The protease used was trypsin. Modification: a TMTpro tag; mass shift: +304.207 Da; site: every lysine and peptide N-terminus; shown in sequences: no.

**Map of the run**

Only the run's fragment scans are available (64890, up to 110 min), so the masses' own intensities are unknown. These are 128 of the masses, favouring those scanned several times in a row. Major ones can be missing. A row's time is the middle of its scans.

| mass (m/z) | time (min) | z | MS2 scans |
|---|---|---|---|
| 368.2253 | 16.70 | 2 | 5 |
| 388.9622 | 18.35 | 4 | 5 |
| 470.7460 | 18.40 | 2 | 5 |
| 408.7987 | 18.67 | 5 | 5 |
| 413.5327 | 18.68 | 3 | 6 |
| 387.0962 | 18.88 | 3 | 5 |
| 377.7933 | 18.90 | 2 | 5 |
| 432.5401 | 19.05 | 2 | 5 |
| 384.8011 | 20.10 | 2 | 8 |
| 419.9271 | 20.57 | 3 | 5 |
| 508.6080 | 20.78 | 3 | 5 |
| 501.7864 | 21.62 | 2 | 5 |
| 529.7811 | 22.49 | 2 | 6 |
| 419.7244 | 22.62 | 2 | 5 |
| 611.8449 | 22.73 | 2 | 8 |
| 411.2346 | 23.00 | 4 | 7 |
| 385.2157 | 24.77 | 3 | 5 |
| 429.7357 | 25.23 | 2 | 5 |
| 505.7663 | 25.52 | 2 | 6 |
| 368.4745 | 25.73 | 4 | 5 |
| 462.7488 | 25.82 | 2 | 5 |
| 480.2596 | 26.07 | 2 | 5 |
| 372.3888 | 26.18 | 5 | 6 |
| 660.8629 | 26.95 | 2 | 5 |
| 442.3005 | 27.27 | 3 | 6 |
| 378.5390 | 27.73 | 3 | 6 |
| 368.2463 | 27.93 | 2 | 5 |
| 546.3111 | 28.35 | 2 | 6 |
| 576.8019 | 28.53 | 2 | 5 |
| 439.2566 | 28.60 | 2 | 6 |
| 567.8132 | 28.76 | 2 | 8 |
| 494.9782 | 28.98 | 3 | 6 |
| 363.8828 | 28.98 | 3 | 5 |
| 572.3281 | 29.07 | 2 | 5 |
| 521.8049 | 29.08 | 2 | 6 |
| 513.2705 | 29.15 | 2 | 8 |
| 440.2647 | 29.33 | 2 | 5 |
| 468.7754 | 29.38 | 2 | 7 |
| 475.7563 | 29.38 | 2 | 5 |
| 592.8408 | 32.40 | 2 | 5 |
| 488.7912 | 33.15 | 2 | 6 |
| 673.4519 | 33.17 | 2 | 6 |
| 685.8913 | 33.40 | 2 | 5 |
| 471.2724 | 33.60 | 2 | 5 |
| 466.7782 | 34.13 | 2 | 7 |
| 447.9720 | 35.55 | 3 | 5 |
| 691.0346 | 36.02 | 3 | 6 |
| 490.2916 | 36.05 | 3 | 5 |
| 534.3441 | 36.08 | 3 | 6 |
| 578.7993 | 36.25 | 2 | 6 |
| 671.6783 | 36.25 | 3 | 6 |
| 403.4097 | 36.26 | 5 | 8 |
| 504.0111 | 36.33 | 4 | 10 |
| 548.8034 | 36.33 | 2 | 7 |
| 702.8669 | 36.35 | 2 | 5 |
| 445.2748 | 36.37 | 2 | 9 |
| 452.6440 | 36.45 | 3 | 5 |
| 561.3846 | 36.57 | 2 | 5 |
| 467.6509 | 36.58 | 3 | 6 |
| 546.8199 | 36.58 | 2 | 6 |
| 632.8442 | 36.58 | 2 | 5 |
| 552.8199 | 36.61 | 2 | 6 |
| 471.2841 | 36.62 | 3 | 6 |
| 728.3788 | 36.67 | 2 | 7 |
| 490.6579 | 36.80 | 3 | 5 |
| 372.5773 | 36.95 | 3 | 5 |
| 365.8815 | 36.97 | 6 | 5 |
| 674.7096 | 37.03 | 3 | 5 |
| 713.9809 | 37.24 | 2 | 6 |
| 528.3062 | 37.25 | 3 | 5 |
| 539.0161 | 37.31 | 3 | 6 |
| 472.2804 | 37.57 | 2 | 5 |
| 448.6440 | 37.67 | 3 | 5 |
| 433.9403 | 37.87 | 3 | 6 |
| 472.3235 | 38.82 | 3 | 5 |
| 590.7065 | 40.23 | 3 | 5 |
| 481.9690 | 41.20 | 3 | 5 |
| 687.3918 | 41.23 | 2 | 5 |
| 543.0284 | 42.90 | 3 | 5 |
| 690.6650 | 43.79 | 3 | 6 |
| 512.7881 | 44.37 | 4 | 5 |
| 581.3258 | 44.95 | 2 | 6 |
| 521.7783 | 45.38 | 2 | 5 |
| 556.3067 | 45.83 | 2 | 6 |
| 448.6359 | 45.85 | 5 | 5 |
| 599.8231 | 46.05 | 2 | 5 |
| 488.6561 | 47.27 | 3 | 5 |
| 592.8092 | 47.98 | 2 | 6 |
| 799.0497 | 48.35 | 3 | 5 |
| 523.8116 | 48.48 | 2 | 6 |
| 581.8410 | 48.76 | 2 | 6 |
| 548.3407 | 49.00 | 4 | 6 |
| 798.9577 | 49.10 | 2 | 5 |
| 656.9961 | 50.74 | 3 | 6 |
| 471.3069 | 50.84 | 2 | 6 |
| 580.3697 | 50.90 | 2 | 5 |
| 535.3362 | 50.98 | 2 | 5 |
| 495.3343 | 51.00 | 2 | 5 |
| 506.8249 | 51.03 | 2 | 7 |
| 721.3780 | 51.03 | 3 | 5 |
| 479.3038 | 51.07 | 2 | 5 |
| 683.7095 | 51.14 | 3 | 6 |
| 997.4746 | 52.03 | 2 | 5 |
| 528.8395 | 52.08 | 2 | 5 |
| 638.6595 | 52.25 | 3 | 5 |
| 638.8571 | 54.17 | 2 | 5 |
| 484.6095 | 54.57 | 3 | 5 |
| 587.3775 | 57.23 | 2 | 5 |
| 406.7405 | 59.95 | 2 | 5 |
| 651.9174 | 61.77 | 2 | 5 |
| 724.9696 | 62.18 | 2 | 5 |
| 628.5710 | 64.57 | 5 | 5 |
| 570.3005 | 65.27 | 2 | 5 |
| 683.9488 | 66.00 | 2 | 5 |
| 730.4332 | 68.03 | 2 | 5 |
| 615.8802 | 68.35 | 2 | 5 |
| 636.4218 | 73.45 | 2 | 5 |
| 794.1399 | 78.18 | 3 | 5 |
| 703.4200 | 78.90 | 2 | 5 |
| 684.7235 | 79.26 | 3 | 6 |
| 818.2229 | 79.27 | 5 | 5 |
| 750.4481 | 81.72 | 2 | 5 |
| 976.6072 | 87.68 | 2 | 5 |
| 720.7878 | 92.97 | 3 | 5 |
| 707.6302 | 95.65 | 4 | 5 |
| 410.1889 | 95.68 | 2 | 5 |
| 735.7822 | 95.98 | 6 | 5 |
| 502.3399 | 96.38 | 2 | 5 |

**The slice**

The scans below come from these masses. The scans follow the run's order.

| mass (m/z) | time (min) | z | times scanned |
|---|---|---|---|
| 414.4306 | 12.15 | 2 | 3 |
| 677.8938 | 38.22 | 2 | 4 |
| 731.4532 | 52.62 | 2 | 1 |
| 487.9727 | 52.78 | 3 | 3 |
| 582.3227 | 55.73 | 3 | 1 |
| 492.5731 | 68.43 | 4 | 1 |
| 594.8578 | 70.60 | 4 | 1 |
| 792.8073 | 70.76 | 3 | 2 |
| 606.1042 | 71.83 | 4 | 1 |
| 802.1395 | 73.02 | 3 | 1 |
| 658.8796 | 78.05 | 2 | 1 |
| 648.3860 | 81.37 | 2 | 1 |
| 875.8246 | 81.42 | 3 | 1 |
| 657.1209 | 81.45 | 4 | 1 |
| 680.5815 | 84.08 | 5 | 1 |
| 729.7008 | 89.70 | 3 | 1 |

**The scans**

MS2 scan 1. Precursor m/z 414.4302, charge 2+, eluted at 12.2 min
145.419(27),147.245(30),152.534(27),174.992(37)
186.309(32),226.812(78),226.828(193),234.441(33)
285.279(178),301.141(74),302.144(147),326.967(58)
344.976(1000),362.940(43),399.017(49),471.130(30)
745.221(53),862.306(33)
Proposed sequence: no reliable match

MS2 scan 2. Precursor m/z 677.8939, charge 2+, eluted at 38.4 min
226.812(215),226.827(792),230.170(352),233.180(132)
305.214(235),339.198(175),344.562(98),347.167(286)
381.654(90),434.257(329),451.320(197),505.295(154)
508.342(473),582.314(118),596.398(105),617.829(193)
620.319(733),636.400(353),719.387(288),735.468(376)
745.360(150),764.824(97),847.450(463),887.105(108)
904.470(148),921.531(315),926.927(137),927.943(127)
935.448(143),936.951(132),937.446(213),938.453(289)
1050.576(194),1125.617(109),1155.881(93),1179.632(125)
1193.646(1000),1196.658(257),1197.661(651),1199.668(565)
Proposed sequence: EAN(deam)VQGK, confident
Matched peaks: 305.21 tag ion | 434.26 b1 | 451.32 y1 | 505.30 b2 | 508.34 y2 | 620.32 b3 | 636.40 y3 | 719.39 b4 | 735.47 y4 | 847.45 b5 | 904.47 b6 | 921.53 y6

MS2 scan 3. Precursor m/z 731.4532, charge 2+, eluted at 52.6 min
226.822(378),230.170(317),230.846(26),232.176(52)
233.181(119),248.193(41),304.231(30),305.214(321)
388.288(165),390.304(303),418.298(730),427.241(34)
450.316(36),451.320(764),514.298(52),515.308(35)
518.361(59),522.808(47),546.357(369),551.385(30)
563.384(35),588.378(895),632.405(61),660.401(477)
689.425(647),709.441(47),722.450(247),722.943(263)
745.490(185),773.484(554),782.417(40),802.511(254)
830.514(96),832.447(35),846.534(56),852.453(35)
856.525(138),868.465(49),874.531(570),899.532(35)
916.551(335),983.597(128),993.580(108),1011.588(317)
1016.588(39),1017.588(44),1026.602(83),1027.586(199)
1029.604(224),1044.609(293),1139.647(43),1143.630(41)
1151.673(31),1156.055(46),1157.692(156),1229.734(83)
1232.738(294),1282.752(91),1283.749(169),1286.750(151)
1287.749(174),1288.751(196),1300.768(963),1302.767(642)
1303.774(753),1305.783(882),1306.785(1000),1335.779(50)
Proposed sequence: LQNLTHK, confident
Matched peaks: 305.21 tag ion | 390.30 a1 | 418.30 b1 | 451.32 y1 | 514.30 y6-NH3²⁺ | 518.36 a2 | 522.81 y6²⁺ | 546.36 b2 | 588.38 y2 | 632.41 a3 | 660.40 b3 | 689.43 y3 | 722.45 parent-H2O²⁺ | 722.94 parent-NH3²⁺ | 745.49 a4 | 773.48 b4 | 802.51 y4 | 846.53 a5 | 856.53 b5-H2O | 874.53 b5 | 899.53 y5-NH3 | 916.55 y5 | 983.60 a6 | 993.58 b6-H2O | 1011.59 b6 | 1026.60 y6-H2O | 1027.59 y6-NH3 | 1044.61 y6

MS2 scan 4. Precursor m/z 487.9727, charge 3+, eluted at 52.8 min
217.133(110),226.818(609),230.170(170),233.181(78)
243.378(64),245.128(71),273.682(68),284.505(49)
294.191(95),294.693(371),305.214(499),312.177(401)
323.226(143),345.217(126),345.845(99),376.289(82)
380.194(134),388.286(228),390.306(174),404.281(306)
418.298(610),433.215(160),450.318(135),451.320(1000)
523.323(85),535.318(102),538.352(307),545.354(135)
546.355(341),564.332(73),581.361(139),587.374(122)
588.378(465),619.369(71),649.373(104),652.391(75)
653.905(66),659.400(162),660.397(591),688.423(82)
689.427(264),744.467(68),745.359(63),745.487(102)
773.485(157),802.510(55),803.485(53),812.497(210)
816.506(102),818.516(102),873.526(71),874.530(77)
Same neutral mass as scan 3, in a different charge state and at about the same time. Shared peaks include scan 3's b2, b3, b4, b5, y1, y2, y3 and y4.
Proposed sequence: LQNLTHK, confident
Matched peaks: 294.69 y2²⁺ | 305.21 tag ion | 345.22 y3²⁺ | 390.31 a1 | 418.30 b1 | 451.32 y1 | 546.36 b2 | 588.38 y2 | 660.40 b3 | 689.43 y3 | 745.49 a4 | 773.49 b4 | 802.51 y4 | 874.53 b5

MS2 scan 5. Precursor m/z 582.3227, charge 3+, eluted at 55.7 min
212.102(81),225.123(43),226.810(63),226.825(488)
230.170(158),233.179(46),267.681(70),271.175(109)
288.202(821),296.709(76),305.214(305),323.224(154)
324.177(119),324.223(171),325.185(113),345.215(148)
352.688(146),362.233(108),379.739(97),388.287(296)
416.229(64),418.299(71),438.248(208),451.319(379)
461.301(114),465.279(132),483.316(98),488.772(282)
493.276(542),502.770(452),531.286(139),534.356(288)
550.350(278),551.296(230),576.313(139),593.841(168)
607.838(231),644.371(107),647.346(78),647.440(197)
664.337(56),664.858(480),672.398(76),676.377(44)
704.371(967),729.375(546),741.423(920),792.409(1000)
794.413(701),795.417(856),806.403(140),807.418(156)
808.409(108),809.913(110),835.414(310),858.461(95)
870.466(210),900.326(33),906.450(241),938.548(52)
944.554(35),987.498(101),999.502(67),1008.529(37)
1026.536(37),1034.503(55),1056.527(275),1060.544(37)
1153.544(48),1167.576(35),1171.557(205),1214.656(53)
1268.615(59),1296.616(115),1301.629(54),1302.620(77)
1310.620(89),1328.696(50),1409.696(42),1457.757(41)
Proposed sequence: LRDGEEPLNELR, confident
Matched peaks: 271.18 y2-NH3 | 288.20 y2 | 305.21 tag ion | 325.19 int. PLN | 345.22 b3²⁺ | 418.30 b1 | 438.25 b5²⁺ | 502.77 b6²⁺ | 531.29 y4 | 551.30 b7²⁺ | 576.31 parent-H2O³⁺ | 607.84 b8²⁺ | 644.37 y5 | 664.34 y11²⁺ | 664.86 b9²⁺ | 672.40 b3-NH3 | 729.38 b10²⁺ | 741.42 y6 | 858.46 b5-NH3 | 870.47 y7 | 987.50 b6-NH3 | 999.50 y8 | 1056.53 y9 | 1153.54 y10-H2O | 1171.56 y10 | 1214.66 b8 | 1310.62 y11-NH3 | 1328.70 b9 | 1457.76 b10

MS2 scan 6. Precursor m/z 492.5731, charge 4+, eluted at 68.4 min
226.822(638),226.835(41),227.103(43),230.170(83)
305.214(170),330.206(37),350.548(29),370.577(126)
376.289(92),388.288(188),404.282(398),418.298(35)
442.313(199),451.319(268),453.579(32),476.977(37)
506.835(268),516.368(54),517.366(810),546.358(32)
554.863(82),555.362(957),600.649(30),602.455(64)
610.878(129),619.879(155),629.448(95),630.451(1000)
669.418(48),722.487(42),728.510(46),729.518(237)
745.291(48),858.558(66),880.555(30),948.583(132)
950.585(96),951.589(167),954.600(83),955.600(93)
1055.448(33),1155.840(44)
Proposed sequence: VLLVEPEKK, confident
Matched peaks: 227.10 int. EP | 305.21 tag ion | 370.58 y4³⁺ | 376.29 a1 | 404.28 b1 | 442.31 y2²⁺ | 451.32 y1 | 506.84 y3²⁺ | 517.37 b2 | 546.36 y4-H2O²⁺ | 555.36 y4²⁺ | 602.46 a3 | 610.88 y5-H2O²⁺ | 619.88 y5²⁺ | 630.45 b3 | 669.42 y6²⁺ | 729.52 b4 | 858.56 b5

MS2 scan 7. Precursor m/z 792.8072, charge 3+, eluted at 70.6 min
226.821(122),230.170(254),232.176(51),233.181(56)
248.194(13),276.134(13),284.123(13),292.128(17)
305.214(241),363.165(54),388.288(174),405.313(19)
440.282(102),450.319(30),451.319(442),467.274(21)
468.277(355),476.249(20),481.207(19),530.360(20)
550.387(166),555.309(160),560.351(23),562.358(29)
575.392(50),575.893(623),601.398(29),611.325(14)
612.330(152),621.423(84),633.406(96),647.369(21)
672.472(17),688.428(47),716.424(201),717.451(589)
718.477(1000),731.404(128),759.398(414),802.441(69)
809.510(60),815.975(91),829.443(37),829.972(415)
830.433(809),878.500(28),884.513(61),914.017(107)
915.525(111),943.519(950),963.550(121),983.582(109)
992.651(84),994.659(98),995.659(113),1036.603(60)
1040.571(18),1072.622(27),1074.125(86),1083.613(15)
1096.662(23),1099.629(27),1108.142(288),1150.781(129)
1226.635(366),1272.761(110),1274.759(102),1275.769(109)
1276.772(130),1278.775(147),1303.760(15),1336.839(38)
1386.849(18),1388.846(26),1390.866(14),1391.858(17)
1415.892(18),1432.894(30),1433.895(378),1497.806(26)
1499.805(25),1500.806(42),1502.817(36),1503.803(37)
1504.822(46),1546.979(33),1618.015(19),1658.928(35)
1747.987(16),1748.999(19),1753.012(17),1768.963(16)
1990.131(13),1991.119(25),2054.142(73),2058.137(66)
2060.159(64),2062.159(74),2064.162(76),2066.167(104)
Proposed sequence: YSGFALPADKPAVK, confident
Matched peaks: 276.13 int. GFA | 284.12 int. PAD | 292.13 int. SGF | 305.21 tag ion | 363.17 int. SGFA | 440.28 a1 | 451.32 y1 | 468.28 b1 | 530.36 int. KP | 550.39 y2 | 555.31 b2 | 575.89 y5²⁺ | 601.40 int. KPA | 612.33 b3 | 621.42 y3 | 633.41 y6²⁺ | 716.42 int. PADK | 717.45 y8²⁺ | 718.48 y4 | 731.40 a4 | 759.40 b4 | 802.44 a5 | 809.51 y10²⁺ | 829.97 b10²⁺ | 830.43 b5 | 878.50 b11²⁺ | 884.51 int. PADKPA | 914.02 b12²⁺ | 915.53 a6 | 943.52 b6 | 963.55 b13²⁺ | 1040.57 b7 | 1150.78 y5 | 1226.64 b9 | 1336.84 y7 | 1415.89 y8-H2O | 1433.90 y8 | 1546.98 y9 | 1618.02 y10 | 1658.93 b10

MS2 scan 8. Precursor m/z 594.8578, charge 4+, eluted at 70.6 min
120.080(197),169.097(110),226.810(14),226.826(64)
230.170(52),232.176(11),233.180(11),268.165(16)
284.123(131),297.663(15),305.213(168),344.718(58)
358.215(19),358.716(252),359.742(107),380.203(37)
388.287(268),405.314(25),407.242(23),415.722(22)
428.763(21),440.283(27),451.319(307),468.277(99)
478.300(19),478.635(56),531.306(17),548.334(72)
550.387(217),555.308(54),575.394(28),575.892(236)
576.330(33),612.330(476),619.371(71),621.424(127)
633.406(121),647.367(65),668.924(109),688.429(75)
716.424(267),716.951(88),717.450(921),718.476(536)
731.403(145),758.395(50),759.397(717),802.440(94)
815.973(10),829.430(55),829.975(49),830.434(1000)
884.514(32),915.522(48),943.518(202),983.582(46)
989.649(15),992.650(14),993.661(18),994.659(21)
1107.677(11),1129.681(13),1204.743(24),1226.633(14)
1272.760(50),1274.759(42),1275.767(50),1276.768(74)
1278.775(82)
Same neutral mass as scan 7, at another charge and at about the same time. The peaks in common include that scan's b10²⁺, y1, y2, y3, y4, y5²⁺, y6²⁺ and y8²⁺.
Proposed sequence: YSGFALPADKPAVK, confident
Matched peaks: 120.08 imm F | 169.10 int. PA | 268.17 int. PAV | 284.12 int. PAD | 305.21 tag ion | 359.74 y4²⁺ | 440.28 a1 | 451.32 y1 | 468.28 b1 | 478.64 y8³⁺ | 548.33 int. DK | 550.39 y2 | 555.31 b2 | 575.89 y5²⁺ | 612.33 b3 | 619.37 int. ADK | 621.42 y3 | 633.41 y6²⁺ | 668.92 y7²⁺ | 716.42 int. PADK | 717.45 y8²⁺ | 718.48 y4 | 731.40 a4 | 759.40 b4 | 802.44 a5 | 829.98 b10²⁺ | 830.43 b5 | 884.51 int. PADKPA | 915.52 a6 | 943.52 b6 | 1226.63 b9

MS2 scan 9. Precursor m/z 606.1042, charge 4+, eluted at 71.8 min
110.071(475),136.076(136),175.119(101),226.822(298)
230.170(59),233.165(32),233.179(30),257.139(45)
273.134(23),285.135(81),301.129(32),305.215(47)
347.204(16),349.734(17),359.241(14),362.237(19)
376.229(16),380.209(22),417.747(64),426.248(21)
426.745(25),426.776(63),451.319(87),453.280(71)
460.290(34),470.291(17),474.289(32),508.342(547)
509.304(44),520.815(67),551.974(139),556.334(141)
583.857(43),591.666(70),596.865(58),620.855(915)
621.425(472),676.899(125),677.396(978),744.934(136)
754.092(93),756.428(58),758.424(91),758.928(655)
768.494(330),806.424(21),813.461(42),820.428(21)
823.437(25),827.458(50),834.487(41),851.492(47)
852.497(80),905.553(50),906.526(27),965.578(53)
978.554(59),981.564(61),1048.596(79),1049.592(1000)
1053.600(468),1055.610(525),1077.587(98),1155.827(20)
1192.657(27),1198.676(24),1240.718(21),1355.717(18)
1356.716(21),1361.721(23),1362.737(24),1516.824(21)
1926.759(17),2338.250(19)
Proposed sequence: KDSTAELYHFIGK, confident
Matched peaks: 110.07 imm H | 136.08 imm Y | 257.14 int. HF-CO | 273.13 int. YH-CO | 285.14 int. HF | 301.13 int. YH | 305.22 tag ion | 426.78 b2²⁺ | 451.32 y1 | 453.28 y5²⁺ | 470.29 b3²⁺ | 508.34 y2 | 520.82 b4²⁺ | 551.97 b9³⁺ | 556.33 b5²⁺ | 620.86 b6²⁺ | 621.43 y3 | 677.40 b7²⁺ | 758.93 b8²⁺ | 768.49 y4 | 827.46 b9²⁺ | 905.55 y5

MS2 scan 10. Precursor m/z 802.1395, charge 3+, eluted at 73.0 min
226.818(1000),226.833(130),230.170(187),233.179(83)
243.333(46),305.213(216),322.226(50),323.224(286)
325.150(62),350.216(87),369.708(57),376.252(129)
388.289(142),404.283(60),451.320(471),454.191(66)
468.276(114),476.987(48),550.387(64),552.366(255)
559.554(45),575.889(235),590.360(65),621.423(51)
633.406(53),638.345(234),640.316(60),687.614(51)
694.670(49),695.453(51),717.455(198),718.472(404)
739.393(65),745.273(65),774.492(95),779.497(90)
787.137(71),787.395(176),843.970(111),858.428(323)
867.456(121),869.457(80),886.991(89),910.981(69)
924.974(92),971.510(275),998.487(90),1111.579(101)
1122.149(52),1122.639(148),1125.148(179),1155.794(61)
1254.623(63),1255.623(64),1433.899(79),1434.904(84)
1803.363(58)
Against scan 8, this peptide measures about 27.99 Da heavier. The peaks in common include that scan's b1, y1, y2, y3, y4, y5²⁺, y6²⁺ and y8²⁺. Moved by the same mass: that scan's b3 to 640.32, b4 to 787.40, b5 to 858.43, b6 to 971.51, b9 to 1254.62.
Proposed sequence: YS(fo)GFALPADKPAVK, probable
Matched peaks: 305.21 tag ion | 451.32 y1 | 468.28 b1 | 550.39 y2 | 575.89 y5²⁺ | 621.42 y3 | 633.41 y6²⁺ | 640.32 b3 | 717.46 y8²⁺ | 718.47 y4 | 787.40 b4 | 843.97 b10²⁺ | 858.43 b5 | 971.51 b6 | 1254.62 b9 | 1255.62 b9 M+1 | 1433.90 y8 | 1434.90 y8 M+1

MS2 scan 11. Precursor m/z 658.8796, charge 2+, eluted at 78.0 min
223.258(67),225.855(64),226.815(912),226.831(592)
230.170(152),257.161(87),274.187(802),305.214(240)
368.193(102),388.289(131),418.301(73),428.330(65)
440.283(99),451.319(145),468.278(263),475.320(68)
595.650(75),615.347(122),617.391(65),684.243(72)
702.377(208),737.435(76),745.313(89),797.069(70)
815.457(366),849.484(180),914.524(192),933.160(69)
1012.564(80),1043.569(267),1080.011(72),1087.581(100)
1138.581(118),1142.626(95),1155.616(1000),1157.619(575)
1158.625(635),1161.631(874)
Proposed sequence: YFSLVEVR, confident
Matched peaks: 257.16 y2-NH3 | 274.19 y2 | 305.21 tag ion | 440.28 a1 | 468.28 b1 | 615.35 b2 | 702.38 b3 | 815.46 b4 | 849.48 y7 | 914.52 b5 | 1043.57 b6 | 1142.63 b7

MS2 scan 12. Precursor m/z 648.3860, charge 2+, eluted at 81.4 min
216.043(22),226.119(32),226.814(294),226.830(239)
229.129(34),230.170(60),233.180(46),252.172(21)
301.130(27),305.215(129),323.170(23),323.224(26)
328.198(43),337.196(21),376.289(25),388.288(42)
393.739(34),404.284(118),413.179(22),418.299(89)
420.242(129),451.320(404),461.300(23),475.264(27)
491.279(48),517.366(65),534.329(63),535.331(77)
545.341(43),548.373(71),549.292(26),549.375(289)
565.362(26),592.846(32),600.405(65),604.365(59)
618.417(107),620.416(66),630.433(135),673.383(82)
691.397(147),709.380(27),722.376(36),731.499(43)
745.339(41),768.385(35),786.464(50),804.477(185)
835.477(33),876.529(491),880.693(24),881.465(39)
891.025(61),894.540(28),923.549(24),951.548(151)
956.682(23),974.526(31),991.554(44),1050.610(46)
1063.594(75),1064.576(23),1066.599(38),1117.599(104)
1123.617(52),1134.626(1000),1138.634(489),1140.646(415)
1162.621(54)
Proposed sequence: DALSLFVAR, confident
Matched peaks: 229.13 y2-NH3 | 305.22 tag ion | 328.20 y3-NH3 | 420.24 b1 | 475.26 y4-NH3 | 491.28 b2 | 604.37 b3 | 673.38 b4-H2O | 691.40 b4 | 786.46 b5-H2O | 804.48 b5 | 876.53 y8 | 923.55 a6 | 951.55 b6 | 1050.61 b7

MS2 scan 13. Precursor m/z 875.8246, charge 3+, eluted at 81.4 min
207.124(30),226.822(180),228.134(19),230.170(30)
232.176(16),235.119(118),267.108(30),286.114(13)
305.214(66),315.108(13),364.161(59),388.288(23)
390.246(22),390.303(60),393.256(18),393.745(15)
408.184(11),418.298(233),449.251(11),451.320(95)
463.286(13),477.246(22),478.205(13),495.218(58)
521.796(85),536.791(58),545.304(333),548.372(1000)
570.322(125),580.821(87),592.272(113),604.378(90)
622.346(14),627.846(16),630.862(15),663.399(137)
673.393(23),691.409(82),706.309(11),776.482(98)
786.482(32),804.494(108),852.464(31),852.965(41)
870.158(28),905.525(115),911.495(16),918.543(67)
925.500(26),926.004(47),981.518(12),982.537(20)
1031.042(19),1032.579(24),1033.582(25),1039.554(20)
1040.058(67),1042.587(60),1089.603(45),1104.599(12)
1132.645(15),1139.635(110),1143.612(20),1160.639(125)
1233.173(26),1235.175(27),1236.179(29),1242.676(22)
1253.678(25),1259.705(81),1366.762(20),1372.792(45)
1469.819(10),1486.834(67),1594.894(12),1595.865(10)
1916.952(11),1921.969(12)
Proposed sequence: IWSLNNGAVLNPHEIDPK, confident
Matched peaks: 207.12 int. PH-CO | 228.13 int. LN | 235.12 int. PH | 267.11 int. HE | 286.11 int. NNG | 305.21 tag ion | 364.16 int. PHE | 390.30 a1 | 418.30 b1 | 451.32 y1 | 477.25 int. PHEI | 478.21 int. NPHE | 495.22 int. HEID | 521.80 y6²⁺ | 548.37 y2 | 570.32 y7²⁺ | 592.27 int. PHEID | 604.38 b2 | 663.40 y3 | 673.39 b3-H2O | 691.41 b3 | 776.48 y4 | 786.48 b4-H2O | 804.49 b4 | 852.46 b13-NH3²⁺ | 852.97 b13-NH3²⁺ M+1 | 870.16 parent-NH3³⁺ | 905.53 y5 | 911.50 y14²⁺ | 918.54 b5 | 925.50 b14²⁺ | 926.00 b14²⁺ M+1 | 1031.04 b16-NH3²⁺ | 1032.58 b6 | 1033.58 b6 M+1 | 1039.55 b16²⁺ | 1042.59 y6 | 1089.60 b7 | 1104.60 y17²⁺ | 1132.65 a8 | 1139.64 y7 | 1143.61 b8-NH3 | 1160.64 b8 | 1242.68 b9-NH3 | 1253.68 y8 | 1259.71 b9 | 1366.76 y9 | 1372.79 b10 | 1469.82 b11-NH3 | 1486.83 b11

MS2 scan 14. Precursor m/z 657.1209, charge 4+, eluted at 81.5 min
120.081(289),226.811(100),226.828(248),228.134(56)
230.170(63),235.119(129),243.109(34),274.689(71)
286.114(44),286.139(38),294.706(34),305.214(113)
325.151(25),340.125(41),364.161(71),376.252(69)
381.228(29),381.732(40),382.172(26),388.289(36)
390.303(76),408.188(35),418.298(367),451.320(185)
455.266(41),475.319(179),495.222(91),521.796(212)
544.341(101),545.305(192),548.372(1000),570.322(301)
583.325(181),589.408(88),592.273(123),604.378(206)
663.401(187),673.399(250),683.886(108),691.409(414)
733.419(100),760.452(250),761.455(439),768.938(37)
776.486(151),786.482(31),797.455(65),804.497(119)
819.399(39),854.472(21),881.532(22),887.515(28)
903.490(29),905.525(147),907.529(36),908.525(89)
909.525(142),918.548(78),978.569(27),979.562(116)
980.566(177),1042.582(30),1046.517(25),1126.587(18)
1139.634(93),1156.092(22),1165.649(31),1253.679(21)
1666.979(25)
The same neutral mass as scan 13, in a different charge state and at about the same time. The peaks in common include scan 13's y3, y4, y5, y6, y6²⁺, y7, y7²⁺ and y8.
Proposed sequence: IWSLNNGAVLNPHEIDPK, confident
Matched peaks: 228.13 int. LN | 235.12 int. PH | 243.11 int. NGA | 274.69 y2²⁺ | 286.11 int. NNG | 305.21 tag ion | 364.16 int. PHE | 390.30 a1 | 418.30 b1 | 451.32 y1 | 495.22 int. HEID | 521.80 y6²⁺ | 548.37 y2 | 570.32 y7²⁺ | 592.27 int. PHEID | 604.38 b2 | 663.40 y3 | 673.40 b3-H2O | 683.89 y9²⁺ | 691.41 b3 | 733.42 y10²⁺ | 768.94 y11²⁺ | 776.49 y4 | 786.48 b4-H2O | 797.46 y12²⁺ | 804.50 b4 | 854.47 y13²⁺ | 887.52 y5-H2O | 905.53 y5 | 1042.58 y6 | 1139.63 y7 | 1253.68 y8

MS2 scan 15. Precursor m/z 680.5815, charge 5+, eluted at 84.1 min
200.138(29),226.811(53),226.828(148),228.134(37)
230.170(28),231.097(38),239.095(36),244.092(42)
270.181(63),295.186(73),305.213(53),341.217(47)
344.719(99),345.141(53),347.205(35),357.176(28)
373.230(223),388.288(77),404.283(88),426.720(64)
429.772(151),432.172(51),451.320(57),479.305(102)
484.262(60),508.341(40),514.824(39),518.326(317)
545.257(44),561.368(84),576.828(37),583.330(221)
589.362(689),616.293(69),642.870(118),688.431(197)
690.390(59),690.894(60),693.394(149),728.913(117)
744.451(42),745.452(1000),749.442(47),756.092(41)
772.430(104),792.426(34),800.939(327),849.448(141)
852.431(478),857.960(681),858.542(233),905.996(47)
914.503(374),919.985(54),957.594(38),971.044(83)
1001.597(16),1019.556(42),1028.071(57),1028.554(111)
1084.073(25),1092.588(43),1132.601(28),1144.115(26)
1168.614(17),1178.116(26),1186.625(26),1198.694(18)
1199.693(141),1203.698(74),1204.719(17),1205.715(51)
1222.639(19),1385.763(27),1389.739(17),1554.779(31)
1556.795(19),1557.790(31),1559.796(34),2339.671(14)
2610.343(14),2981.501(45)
Proposed sequence: no peptide assigned

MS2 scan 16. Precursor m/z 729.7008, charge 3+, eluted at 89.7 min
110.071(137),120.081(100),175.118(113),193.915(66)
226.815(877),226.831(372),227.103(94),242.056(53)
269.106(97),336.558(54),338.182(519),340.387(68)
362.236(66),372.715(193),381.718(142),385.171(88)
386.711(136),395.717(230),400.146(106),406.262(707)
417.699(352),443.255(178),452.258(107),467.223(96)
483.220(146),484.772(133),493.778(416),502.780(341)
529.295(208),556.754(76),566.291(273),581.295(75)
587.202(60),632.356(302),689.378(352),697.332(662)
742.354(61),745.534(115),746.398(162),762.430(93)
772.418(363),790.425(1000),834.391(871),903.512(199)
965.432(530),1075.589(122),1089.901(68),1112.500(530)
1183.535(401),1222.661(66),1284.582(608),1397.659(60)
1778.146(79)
Proposed sequence: TPEGTITAFMHMVEYR, confident
Matched peaks: 110.07 imm H | 120.08 imm F | 175.12 y1 | 227.10 int. PE | 269.11 int. MH | 338.18 y2 | 385.17 int. PEGT | 400.15 int. MHM | 406.26 b1 | 417.70 y6²⁺ | 467.22 y3 | 483.22 y7²⁺ | 556.75 y8²⁺ | 566.29 y4 | 632.36 b3 | 689.38 b4 | 697.33 y5 | 762.43 a5 | 772.42 b5-H2O | 790.43 b5 | 834.39 y6 | 903.51 b6 | 965.43 y7 | 1075.59 b8 | 1112.50 y8 | 1183.54 y9 | 1222.66 b9 | 1284.58 y10 | 1397.66 y11

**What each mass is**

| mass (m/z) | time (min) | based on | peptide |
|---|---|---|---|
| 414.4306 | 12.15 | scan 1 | unlabelled |
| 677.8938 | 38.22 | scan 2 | EAN(deam)VQGK |
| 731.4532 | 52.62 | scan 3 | LQNLTHK |
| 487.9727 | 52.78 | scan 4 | LQNLTHK |
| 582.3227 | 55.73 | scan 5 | LRDGEEPLNELR |
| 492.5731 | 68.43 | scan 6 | VLLVEPEKK |
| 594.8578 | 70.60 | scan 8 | YSGFALPADKPAVK |
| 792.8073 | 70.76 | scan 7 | YSGFALPADKPAVK |
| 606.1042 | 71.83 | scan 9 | KDSTAELYHFIGK |
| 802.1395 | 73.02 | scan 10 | YS(fo)GFALPADKPAVK |
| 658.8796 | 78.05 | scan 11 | YFSLVEVR |
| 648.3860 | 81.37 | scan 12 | DALSLFVAR |
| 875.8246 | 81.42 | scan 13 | IWSLNNGAVLNPHEIDPK |
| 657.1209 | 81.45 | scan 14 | IWSLNNGAVLNPHEIDPK |
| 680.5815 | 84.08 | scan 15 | unlabelled |
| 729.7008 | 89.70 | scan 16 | TPEGTITAFMHMVEYR |